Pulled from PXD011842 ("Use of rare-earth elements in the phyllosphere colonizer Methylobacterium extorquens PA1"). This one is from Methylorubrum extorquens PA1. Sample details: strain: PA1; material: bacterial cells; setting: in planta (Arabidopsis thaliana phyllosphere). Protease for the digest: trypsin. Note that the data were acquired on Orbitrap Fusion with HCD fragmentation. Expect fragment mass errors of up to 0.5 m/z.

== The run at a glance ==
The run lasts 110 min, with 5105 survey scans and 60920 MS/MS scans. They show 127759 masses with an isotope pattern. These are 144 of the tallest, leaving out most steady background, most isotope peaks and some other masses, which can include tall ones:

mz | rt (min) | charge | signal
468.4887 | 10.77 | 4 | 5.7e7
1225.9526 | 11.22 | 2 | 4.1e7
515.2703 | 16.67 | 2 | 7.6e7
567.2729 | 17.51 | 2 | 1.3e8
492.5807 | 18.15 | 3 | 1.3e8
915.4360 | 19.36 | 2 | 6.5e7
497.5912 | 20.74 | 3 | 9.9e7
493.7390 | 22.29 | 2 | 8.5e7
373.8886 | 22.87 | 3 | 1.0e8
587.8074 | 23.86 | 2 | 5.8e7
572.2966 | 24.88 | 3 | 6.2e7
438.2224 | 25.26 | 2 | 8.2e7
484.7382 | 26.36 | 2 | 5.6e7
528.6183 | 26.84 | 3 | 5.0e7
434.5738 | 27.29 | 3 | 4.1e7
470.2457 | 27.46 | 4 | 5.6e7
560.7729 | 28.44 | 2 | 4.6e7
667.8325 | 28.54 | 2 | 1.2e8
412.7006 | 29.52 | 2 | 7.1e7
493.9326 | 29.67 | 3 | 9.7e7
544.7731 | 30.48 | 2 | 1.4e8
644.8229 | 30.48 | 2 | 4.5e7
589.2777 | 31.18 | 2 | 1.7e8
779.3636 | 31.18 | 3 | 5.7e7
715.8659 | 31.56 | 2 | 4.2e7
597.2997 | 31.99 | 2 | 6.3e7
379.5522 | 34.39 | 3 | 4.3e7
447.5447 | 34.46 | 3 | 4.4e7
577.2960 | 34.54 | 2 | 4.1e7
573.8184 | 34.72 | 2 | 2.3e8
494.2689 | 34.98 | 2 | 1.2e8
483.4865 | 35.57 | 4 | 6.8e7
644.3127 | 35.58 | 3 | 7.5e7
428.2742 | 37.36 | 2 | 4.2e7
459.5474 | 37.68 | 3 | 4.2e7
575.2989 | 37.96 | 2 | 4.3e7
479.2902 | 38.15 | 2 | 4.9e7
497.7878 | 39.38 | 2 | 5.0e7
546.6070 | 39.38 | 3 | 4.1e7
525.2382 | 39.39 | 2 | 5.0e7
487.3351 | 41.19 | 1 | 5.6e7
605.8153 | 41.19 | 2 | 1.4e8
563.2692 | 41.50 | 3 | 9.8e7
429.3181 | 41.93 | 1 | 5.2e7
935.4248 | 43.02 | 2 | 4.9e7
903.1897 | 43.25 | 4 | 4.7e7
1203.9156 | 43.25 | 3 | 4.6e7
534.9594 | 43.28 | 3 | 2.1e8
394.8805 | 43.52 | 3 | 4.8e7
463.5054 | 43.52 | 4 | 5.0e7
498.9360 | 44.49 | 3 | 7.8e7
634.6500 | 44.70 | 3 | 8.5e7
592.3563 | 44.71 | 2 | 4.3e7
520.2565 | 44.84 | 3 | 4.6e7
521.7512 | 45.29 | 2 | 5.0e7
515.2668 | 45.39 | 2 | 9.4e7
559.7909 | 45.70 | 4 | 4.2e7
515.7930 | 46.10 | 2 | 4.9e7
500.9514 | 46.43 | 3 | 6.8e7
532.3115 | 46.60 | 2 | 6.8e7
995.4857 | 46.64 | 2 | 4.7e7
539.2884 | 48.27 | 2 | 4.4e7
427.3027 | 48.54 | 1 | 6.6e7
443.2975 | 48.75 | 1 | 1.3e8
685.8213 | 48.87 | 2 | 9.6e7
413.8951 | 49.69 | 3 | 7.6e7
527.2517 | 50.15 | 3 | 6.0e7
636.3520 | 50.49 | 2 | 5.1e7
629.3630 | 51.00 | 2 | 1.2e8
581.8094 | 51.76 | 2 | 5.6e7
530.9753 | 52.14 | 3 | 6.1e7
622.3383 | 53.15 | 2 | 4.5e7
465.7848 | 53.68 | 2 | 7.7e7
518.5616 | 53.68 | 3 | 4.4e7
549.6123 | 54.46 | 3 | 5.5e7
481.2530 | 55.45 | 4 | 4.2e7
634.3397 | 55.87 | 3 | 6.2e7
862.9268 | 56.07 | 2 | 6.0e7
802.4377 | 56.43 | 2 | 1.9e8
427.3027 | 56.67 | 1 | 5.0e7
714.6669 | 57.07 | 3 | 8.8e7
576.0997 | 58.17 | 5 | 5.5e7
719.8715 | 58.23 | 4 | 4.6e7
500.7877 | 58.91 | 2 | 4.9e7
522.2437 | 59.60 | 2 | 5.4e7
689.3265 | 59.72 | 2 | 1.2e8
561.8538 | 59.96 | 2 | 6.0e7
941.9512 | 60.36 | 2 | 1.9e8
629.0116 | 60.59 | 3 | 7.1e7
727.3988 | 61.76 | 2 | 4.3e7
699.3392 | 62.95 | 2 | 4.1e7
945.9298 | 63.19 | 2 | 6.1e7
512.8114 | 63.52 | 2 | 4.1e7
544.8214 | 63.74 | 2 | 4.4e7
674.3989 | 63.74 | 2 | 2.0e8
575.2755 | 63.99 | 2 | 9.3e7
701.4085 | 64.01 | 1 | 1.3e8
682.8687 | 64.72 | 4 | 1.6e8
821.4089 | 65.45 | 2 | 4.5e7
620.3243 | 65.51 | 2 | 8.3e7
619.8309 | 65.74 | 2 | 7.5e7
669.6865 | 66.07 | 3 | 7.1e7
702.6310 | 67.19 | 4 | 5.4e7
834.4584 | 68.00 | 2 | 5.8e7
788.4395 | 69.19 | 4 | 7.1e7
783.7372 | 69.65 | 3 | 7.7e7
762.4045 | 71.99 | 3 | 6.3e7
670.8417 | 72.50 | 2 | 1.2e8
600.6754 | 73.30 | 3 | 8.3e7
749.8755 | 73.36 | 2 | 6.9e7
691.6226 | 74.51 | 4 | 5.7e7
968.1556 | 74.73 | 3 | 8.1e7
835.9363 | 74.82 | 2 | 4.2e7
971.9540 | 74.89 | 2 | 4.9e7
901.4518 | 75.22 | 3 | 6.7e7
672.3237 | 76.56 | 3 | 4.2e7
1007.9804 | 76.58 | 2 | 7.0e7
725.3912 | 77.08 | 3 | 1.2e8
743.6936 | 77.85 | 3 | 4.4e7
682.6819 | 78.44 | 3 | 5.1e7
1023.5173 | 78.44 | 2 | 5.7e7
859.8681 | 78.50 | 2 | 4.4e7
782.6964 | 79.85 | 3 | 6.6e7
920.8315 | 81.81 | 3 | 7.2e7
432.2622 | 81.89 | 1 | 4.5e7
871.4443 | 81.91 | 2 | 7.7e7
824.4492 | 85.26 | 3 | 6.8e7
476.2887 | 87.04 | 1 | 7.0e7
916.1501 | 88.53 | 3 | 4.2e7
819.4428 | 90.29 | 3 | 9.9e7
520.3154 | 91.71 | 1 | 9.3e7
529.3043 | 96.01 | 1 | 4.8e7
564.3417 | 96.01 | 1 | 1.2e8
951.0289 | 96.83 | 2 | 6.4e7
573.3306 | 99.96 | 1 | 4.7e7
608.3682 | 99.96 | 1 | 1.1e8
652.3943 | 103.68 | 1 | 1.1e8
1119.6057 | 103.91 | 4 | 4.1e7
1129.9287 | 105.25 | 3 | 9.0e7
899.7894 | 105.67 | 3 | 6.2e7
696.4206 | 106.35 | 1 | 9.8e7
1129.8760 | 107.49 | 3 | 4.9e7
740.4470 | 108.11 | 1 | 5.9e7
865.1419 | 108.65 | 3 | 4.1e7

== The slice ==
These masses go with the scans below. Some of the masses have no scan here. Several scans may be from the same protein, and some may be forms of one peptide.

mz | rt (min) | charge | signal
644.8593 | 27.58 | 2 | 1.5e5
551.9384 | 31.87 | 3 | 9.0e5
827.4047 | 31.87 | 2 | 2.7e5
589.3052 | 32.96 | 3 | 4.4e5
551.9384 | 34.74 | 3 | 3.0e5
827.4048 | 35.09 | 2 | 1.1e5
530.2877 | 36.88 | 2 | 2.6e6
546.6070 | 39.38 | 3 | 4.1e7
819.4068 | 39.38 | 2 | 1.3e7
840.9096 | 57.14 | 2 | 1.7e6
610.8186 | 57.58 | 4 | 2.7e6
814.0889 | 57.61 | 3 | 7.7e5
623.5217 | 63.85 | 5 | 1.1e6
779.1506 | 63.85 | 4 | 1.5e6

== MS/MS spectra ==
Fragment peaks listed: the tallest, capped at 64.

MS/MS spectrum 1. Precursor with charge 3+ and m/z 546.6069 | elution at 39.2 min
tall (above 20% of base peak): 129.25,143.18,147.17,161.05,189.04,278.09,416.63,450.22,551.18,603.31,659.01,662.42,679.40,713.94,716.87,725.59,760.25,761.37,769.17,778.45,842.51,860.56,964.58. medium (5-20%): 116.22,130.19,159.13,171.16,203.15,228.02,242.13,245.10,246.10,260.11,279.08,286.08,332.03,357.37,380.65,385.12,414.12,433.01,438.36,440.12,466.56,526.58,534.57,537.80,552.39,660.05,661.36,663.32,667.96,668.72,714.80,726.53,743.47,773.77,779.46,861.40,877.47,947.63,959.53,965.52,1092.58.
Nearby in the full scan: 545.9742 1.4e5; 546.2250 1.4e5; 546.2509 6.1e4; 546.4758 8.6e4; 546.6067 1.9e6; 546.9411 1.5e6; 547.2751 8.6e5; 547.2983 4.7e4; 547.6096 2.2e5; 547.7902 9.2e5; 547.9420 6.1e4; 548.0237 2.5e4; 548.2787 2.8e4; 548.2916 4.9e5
Peaks accounted for: 147.17 y1, 278.09 y2, 450.22 y4, 551.18 y5, 679.40 y6, 778.45 y7, 877.47 y8, 964.58 y9, 1092.58 y10, 603.31 y11^2, 667.96 y12^2, 725.59 y13^2, 769.17 y14^2, 189.04 b2, 860.56 b8, 959.53 b9, 129.25 y1-18, 260.11 y2-18, 661.36 y6-18, 171.16 b2-18, 286.08 b3-18, 842.51 b8-18, 161.05 a2, 779.46 y7 isotope, 861.40 b8 isotope, 965.52 y9 isotope
Ranking: {"TSDELKSVVQTGDMK": "confident"}

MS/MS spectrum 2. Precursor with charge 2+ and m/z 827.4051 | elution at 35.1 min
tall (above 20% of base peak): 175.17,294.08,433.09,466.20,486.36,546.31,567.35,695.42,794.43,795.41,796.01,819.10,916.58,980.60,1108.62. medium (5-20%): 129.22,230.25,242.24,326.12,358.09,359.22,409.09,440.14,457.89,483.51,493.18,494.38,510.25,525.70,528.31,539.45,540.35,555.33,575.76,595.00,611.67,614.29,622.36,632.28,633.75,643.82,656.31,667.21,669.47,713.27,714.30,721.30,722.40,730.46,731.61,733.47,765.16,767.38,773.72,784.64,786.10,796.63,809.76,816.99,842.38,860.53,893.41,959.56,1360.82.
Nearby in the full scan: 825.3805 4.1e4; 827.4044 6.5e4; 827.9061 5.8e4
Against scan 1, the neutral mass is about 16.00 Da heavier. Shared peaks include scan 1's b8 and b9. Shifted by that mass: scan 1's y2 to 294.08, y4 to 466.20, y5 to 567.35, y6 to 695.42, y7 to 794.43.
Peaks accounted for: 294.08 y2, 409.09 y3, 466.20 y4, 567.35 y5, 695.42 y6, 794.43 y7, 893.41 y8, 980.60 y9, 1108.62 y10, 611.67 y11^2, 433.09 b4, 546.31 b5, 860.53 b8, 959.56 b9, 1360.82 b13, 129.22 y1-18, 528.31 b5-18, 656.31 b6-18, 842.38 b8-18, 733.47 y13^2 or a7
Ranking: {"TSDELKSVVQTGDM(ox)K": "confident"}

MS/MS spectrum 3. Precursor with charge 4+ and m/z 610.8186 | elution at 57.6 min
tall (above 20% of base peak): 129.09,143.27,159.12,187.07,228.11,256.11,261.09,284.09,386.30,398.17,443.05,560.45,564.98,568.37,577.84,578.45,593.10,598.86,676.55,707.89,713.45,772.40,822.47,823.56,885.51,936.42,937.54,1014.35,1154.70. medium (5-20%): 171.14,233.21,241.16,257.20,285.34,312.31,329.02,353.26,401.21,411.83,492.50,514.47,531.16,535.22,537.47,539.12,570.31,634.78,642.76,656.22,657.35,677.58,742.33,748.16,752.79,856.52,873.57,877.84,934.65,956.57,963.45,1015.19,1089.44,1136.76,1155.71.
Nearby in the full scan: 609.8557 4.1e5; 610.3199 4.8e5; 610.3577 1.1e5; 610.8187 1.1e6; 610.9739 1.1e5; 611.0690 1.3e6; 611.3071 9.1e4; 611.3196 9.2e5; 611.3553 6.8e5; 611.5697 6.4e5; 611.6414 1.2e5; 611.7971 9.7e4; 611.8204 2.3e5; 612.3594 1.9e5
Peaks accounted for: 570.31 y5, 772.40 y7, 885.51 y8, 956.57 y9, 1154.70 y11, 577.84 y11^2, 748.16 y14^2, 877.84 y16^2, 963.45 y18^2, 1014.35 y19^2, 676.55 y19^3, 187.07 b2, 936.42 b18^2, 129.09 y1-18, 159.12 a2, 634.78 y12^2 or b12-18^2, 1155.71 y11 isotope
Ranking: {"SVVQTGDMKLNLPTALDSAHQSK": "confident"}

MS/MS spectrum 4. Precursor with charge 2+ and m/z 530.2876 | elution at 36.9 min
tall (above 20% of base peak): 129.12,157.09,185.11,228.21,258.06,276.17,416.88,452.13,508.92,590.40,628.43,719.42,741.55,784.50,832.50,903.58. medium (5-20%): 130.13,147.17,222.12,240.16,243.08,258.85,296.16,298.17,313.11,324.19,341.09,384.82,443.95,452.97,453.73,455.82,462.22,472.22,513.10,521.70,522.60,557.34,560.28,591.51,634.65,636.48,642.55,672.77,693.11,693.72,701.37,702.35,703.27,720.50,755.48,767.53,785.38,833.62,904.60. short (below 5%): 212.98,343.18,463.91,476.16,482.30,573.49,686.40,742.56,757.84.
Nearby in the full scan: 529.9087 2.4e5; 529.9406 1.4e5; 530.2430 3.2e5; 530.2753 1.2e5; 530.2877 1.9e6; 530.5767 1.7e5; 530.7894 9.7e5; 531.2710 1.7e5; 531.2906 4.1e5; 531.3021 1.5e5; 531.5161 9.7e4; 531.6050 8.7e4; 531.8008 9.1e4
Peaks accounted for: 147.17 y1, 276.17 y2, 462.22 y4, 590.40 y5, 719.42 y6, 832.50 y7, 416.88 y7^2, 903.58 y8, 157.09 b1, 228.21 b2, 784.50 b7, 701.37 y6-18, 702.35 y6-17, 767.53 b7-17, 129.12 a1, 591.51 y5 isotope, 720.50 y6 isotope, 785.38 b7 isotope, 833.62 y7 isotope, 904.60 y8 isotope
Ranking: {"(carb)-LALEKADEK": "fairly confident"}

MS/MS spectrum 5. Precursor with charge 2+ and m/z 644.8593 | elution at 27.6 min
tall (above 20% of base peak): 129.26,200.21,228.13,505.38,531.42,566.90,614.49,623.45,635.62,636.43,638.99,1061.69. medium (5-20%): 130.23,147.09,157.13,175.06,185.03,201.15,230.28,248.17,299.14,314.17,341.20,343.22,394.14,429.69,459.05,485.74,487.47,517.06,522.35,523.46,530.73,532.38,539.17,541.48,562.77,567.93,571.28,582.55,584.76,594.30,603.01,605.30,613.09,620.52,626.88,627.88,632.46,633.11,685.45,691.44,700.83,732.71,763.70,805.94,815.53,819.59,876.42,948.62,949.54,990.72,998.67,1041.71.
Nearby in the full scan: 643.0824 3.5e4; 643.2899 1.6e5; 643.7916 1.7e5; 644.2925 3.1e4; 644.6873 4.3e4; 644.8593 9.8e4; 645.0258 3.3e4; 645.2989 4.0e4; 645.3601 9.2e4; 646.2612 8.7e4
Compared with scan 4, this peptide measures about 229.14 Da heavier. Shared peaks include scan 4's b1, b2 and y1. Shifted by that mass: scan 4's y2 to 505.38 (y4 here), y4 to 691.44 (y6 here), y5 to 819.59 (y7 here), y6 to 948.62 (y8 here), y7 to 1061.69 (y9 here).
Peaks accounted for: 147.09 y1, 248.17 y2, 505.38 y4, 620.52 y5, 691.44 y6, 819.59 y7, 948.62 y8, 1061.69 y9, 531.42 y9^2, 566.90 y10^2, 157.13 b1, 228.13 b2, 341.20 b3, 1041.71 b9, 230.28 y2-18, 487.47 y4-18, 200.21 a2, 129.26 a1 or y1-18
Ranking: {"(carb)-LALEKADEKTK": "fairly confident"}

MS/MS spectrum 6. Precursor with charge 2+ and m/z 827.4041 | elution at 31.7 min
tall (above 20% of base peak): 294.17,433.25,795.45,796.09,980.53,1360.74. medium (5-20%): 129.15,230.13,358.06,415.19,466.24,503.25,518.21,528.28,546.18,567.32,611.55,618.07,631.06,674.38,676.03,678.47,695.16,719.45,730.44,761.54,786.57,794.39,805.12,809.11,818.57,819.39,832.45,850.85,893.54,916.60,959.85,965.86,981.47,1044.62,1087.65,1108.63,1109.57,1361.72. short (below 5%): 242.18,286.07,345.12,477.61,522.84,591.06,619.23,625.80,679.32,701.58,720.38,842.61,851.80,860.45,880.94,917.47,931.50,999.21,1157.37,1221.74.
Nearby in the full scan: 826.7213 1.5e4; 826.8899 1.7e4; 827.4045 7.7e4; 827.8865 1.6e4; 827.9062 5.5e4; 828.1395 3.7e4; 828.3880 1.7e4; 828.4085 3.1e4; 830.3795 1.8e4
The same precursor as scan 2, but 3 min earlier. Recurring here: scan 2's y4, y5, y6, y7, y8, y9, y10 and y11^2.
Peaks accounted for: 294.17 y2, 466.24 y4, 567.32 y5, 695.16 y6, 794.39 y7, 893.54 y8, 980.53 y9, 1108.63 y10, 1221.74 y11, 611.55 y11^2, 676.03 y12^2, 433.25 b4, 546.18 b5, 674.38 b6, 761.54 b7, 860.45 b8, 1087.65 b10, 1360.74 b13, 129.15 y1-18, 286.07 b3-18, 415.19 b4-18, 528.28 b5-18, 842.61 b8-18, 518.21 a5, 832.45 a8, 818.57 precursor-18^2, 981.47 y9 isotope, 1109.57 y10 isotope, 1361.72 b13 isotope
Ranking: {"TSDELKSVVQTGDM(ox)K": "confident"}

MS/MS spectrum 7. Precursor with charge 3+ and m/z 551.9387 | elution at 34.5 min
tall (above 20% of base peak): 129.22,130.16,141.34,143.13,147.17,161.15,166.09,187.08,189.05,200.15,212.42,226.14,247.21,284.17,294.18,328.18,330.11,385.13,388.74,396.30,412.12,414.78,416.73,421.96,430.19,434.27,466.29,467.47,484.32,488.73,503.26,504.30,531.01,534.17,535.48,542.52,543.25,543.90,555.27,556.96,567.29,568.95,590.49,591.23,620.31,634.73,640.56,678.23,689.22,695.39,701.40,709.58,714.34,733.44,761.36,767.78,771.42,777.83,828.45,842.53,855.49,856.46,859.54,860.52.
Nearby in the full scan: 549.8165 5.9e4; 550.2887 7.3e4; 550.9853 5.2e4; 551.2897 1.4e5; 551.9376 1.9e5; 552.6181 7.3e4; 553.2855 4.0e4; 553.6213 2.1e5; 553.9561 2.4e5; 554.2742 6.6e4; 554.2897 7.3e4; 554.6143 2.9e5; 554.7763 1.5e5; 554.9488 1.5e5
The same neutral mass as scan 6, at another charge, but 3 min later. Recurring here: that scan's b7, b8, y2, y4, y5 and y6.
Peaks accounted for: 147.17 y1, 294.18 y2, 466.29 y4, 567.29 y5, 284.17 y5^2, 695.39 y6, 555.27 y10^2, 733.44 y13^2, 189.05 b2, 761.36 b7, 860.52 b8, 129.22 y1-18, 161.15 a2
Ranking: {"TSDELKSVVQTGDM(ox)K": "confident"}

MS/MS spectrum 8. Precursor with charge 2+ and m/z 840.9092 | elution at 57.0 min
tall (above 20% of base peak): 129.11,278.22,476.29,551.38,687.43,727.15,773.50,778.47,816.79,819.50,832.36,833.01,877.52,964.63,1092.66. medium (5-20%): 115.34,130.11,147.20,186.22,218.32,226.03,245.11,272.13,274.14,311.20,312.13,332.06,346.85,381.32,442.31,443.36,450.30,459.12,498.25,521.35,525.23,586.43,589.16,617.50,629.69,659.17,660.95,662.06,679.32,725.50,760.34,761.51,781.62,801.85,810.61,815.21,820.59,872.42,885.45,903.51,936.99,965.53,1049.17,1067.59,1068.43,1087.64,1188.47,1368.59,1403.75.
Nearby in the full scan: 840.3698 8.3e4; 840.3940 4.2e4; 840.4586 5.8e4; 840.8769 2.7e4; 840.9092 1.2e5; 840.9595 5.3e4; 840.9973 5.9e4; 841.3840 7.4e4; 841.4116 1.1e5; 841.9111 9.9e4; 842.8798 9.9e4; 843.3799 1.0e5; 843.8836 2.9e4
Compared with scan 1, this peptide measures about 43.00 Da heavier. The peaks in common include scan 1's y4, y5, y6, y7, y8, y9, y10 and y13^2. Moved by the same mass: scan 1's b8 to 903.51.
Peaks accounted for: 147.20 y1, 278.22 y2, 450.30 y4, 551.38 y5, 679.32 y6, 778.47 y7, 877.52 y8, 964.63 y9, 1092.66 y10, 725.50 y13^2, 476.29 b4, 903.51 b8, 1403.75 b13, 129.11 y1-18, 885.45 b8-18, 832.36 precursor-18^2, 965.53 y9 isotope
Ranking: {"(carb)-TSDELKSVVQTGDMK": "fairly confident"}

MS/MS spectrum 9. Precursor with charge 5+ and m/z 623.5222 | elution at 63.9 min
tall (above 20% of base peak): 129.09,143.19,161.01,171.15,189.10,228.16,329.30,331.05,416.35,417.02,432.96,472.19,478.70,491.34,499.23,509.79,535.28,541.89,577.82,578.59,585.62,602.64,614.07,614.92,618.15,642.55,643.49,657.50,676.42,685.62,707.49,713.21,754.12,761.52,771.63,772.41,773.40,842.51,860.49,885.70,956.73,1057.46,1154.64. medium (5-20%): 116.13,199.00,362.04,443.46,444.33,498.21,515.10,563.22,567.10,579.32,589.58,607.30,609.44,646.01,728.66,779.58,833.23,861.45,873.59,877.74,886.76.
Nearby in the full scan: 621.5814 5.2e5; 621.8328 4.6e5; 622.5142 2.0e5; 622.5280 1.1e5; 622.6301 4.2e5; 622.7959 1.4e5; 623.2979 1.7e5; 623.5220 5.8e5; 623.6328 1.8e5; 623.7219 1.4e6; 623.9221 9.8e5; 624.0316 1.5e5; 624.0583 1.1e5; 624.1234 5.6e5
Relative to scan 3, this peptide measures about 673.33 Da heavier. Shared peaks include scan 3's y7, y8, y9, y11, y11^2, y16^2 and y19^3. Shifted by that mass: scan 3's b2 to 860.49 (b8 here).
Peaks accounted for: 362.04 y3, 499.23 y4, 657.50 y6, 772.41 y7, 885.70 y8, 443.46 y8^2, 956.73 y9, 1057.46 y10, 1154.64 y11, 577.82 y11^2, 541.89 y15^3, 877.74 y16^2, 585.62 y16^3, 676.42 y19^3, 189.10 b2, 761.52 b7, 860.49 b8, 129.09 y1-18, 171.15 b2-18, 842.51 b8-18, 161.01 a2, 773.40 y7 isotope, 861.45 b8 isotope
Ranking: {"TSDELKSVVQTGDMKLNLPTALDSAHQSK": "confident"}

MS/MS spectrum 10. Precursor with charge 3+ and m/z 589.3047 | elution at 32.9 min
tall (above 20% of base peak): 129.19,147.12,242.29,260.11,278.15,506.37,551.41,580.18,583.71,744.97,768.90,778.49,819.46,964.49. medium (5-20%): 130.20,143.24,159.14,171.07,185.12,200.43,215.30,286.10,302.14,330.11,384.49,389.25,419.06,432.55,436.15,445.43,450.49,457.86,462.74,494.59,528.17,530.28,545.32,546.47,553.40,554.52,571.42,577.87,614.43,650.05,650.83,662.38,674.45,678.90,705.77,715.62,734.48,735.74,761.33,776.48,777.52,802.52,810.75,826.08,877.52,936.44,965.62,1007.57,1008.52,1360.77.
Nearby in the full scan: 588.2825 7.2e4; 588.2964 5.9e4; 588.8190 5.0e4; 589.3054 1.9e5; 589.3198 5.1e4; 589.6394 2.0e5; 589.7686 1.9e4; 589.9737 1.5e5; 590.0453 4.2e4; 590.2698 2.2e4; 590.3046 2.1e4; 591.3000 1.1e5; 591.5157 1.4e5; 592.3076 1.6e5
Against scan 1, the neutral mass is about 128.09 Da heavier. Shared peaks include that scan's y1, y2, y5, y7, y8, y9 and y14^2.
Peaks accounted for: 147.12 y1, 278.15 y2, 551.41 y5, 778.49 y7, 877.52 y8, 964.49 y9, 768.90 y14^2, 819.46 y15^2, 159.14 b3^2, 674.45 b6, 802.52 b7, 445.43 b8^2, 744.97 b14^2, 129.19 y1-18, 260.11 y2-18, 662.38 y6-17, 761.33 y7-17, 650.05 b12-18^2, 810.75 b15^2 or y15-18^2, 583.71 precursor-18^3, 965.62 y9 isotope
Ranking: {"KTSDELKSVVQTGDMK": "confident"}

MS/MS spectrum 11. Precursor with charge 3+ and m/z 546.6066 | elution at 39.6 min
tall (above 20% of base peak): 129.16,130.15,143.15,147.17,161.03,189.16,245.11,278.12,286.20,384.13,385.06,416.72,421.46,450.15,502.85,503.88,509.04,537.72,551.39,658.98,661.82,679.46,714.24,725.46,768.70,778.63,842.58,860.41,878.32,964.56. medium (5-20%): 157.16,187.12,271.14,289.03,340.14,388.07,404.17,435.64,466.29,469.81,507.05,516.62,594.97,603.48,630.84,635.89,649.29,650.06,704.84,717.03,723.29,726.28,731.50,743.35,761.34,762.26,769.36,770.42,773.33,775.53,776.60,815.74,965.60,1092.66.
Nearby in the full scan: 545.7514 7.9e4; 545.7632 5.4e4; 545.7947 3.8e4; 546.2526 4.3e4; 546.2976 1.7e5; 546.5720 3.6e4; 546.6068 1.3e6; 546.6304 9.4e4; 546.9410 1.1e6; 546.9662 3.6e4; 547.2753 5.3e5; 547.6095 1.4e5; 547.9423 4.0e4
The same precursor as scan 1 and at about the same time. Shared peaks include scan 1's y5, y6, y7, y9, y10, y11^2, y13^2 and y14^2.
Peaks accounted for: 147.17 y1, 278.12 y2, 450.15 y4, 551.39 y5, 679.46 y6, 778.63 y7, 964.56 y9, 1092.66 y10, 603.48 y11^2, 725.46 y13^2, 769.36 y14^2, 189.16 b2, 761.34 b7, 860.41 b8, 129.16 y1-18, 286.20 b3-18, 161.03 a2, 965.60 y9 isotope
Ranking: {"TSDELKSVVQTGDMK": "confident"}

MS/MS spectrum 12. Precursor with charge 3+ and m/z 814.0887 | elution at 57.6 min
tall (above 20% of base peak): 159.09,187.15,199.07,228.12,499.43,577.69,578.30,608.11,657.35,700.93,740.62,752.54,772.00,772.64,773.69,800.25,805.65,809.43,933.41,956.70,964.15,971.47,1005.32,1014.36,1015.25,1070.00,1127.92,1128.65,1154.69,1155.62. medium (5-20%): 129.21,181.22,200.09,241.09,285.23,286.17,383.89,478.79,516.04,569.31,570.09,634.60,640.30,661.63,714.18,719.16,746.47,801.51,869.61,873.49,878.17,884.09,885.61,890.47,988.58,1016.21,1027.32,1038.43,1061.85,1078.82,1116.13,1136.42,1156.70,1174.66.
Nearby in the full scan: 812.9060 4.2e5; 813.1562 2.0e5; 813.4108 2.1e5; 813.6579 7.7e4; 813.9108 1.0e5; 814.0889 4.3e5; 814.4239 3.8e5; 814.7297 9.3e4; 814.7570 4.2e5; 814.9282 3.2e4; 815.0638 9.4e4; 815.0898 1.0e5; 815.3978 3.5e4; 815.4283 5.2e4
The same neutral mass as scan 3, at another charge and at about the same time. The peaks in common include scan 3's b2, y7, y8, y9, y11, y11^2 and y19^2.
Peaks accounted for: 499.43 y4, 657.35 y6, 772.64 y7, 885.61 y8, 956.70 y9, 478.79 y9^2, 1154.69 y11, 577.69 y11^2, 634.60 y12^2, 1014.36 y19^2, 1127.92 y21^2, 752.54 y21^3, 187.15 b2, 286.17 b3, 971.47 b19^2, 129.21 y1-18, 640.30 y6-17, 801.51 b8-17, 159.09 a2, 1155.62 y11 isotope
Ranking: {"SVVQTGDMKLNLPTALDSAHQSK": "confident"}

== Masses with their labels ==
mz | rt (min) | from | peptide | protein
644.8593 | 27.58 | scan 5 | (carb)-LALEKADEKTK | DUF305 domain-containing protein (A0A1S1P4R1)
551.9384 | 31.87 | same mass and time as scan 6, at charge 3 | TSDELKSVVQTGDM(ox)K | DUF305 domain-containing protein (A0A1S1P4R1)
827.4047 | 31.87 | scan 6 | TSDELKSVVQTGDM(ox)K | DUF305 domain-containing protein (A0A1S1P4R1)
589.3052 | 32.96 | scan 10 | KTSDELKSVVQTGDMK | DUF305 domain-containing protein (A0A1S1P4R1)
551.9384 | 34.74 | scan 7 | TSDELKSVVQTGDM(ox)K | DUF305 domain-containing protein (A0A1S1P4R1)
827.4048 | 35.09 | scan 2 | TSDELKSVVQTGDM(ox)K | DUF305 domain-containing protein (A0A1S1P4R1)
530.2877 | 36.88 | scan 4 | (carb)-LALEKADEK | DUF305 domain-containing protein (A0A1S1P4R1)
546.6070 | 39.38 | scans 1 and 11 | TSDELKSVVQTGDMK | DUF305 domain-containing protein (A0A1S1P4R1)
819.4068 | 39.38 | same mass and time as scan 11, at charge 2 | TSDELKSVVQTGDMK | DUF305 domain-containing protein (A0A1S1P4R1)
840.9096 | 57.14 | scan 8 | (carb)-TSDELKSVVQTGDMK | DUF305 domain-containing protein (A0A1S1P4R1)
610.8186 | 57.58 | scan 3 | SVVQTGDMKLNLPTALDSAHQSK | DUF305 domain-containing protein (A0A1S1P4R1)
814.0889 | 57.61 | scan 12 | SVVQTGDMKLNLPTALDSAHQSK | DUF305 domain-containing protein (A0A1S1P4R1)
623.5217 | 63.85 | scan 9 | TSDELKSVVQTGDMKLNLPTALDSAHQSK | DUF305 domain-containing protein (A0A1S1P4R1)
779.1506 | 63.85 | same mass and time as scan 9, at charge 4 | TSDELKSVVQTGDMKLNLPTALDSAHQSK | DUF305 domain-containing protein (A0A1S1P4R1)

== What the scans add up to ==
- Scans 1, 2, 3, 4, 5, 6, 7, 8, 9, 10, 11 and 12: 6 peptides of DUF305 domain-containing protein (BK022_13360, A0A1S1P4R1, Methylorubrum extorquens). These scans cover residues 62-72 and 84-113 of its 181 residues.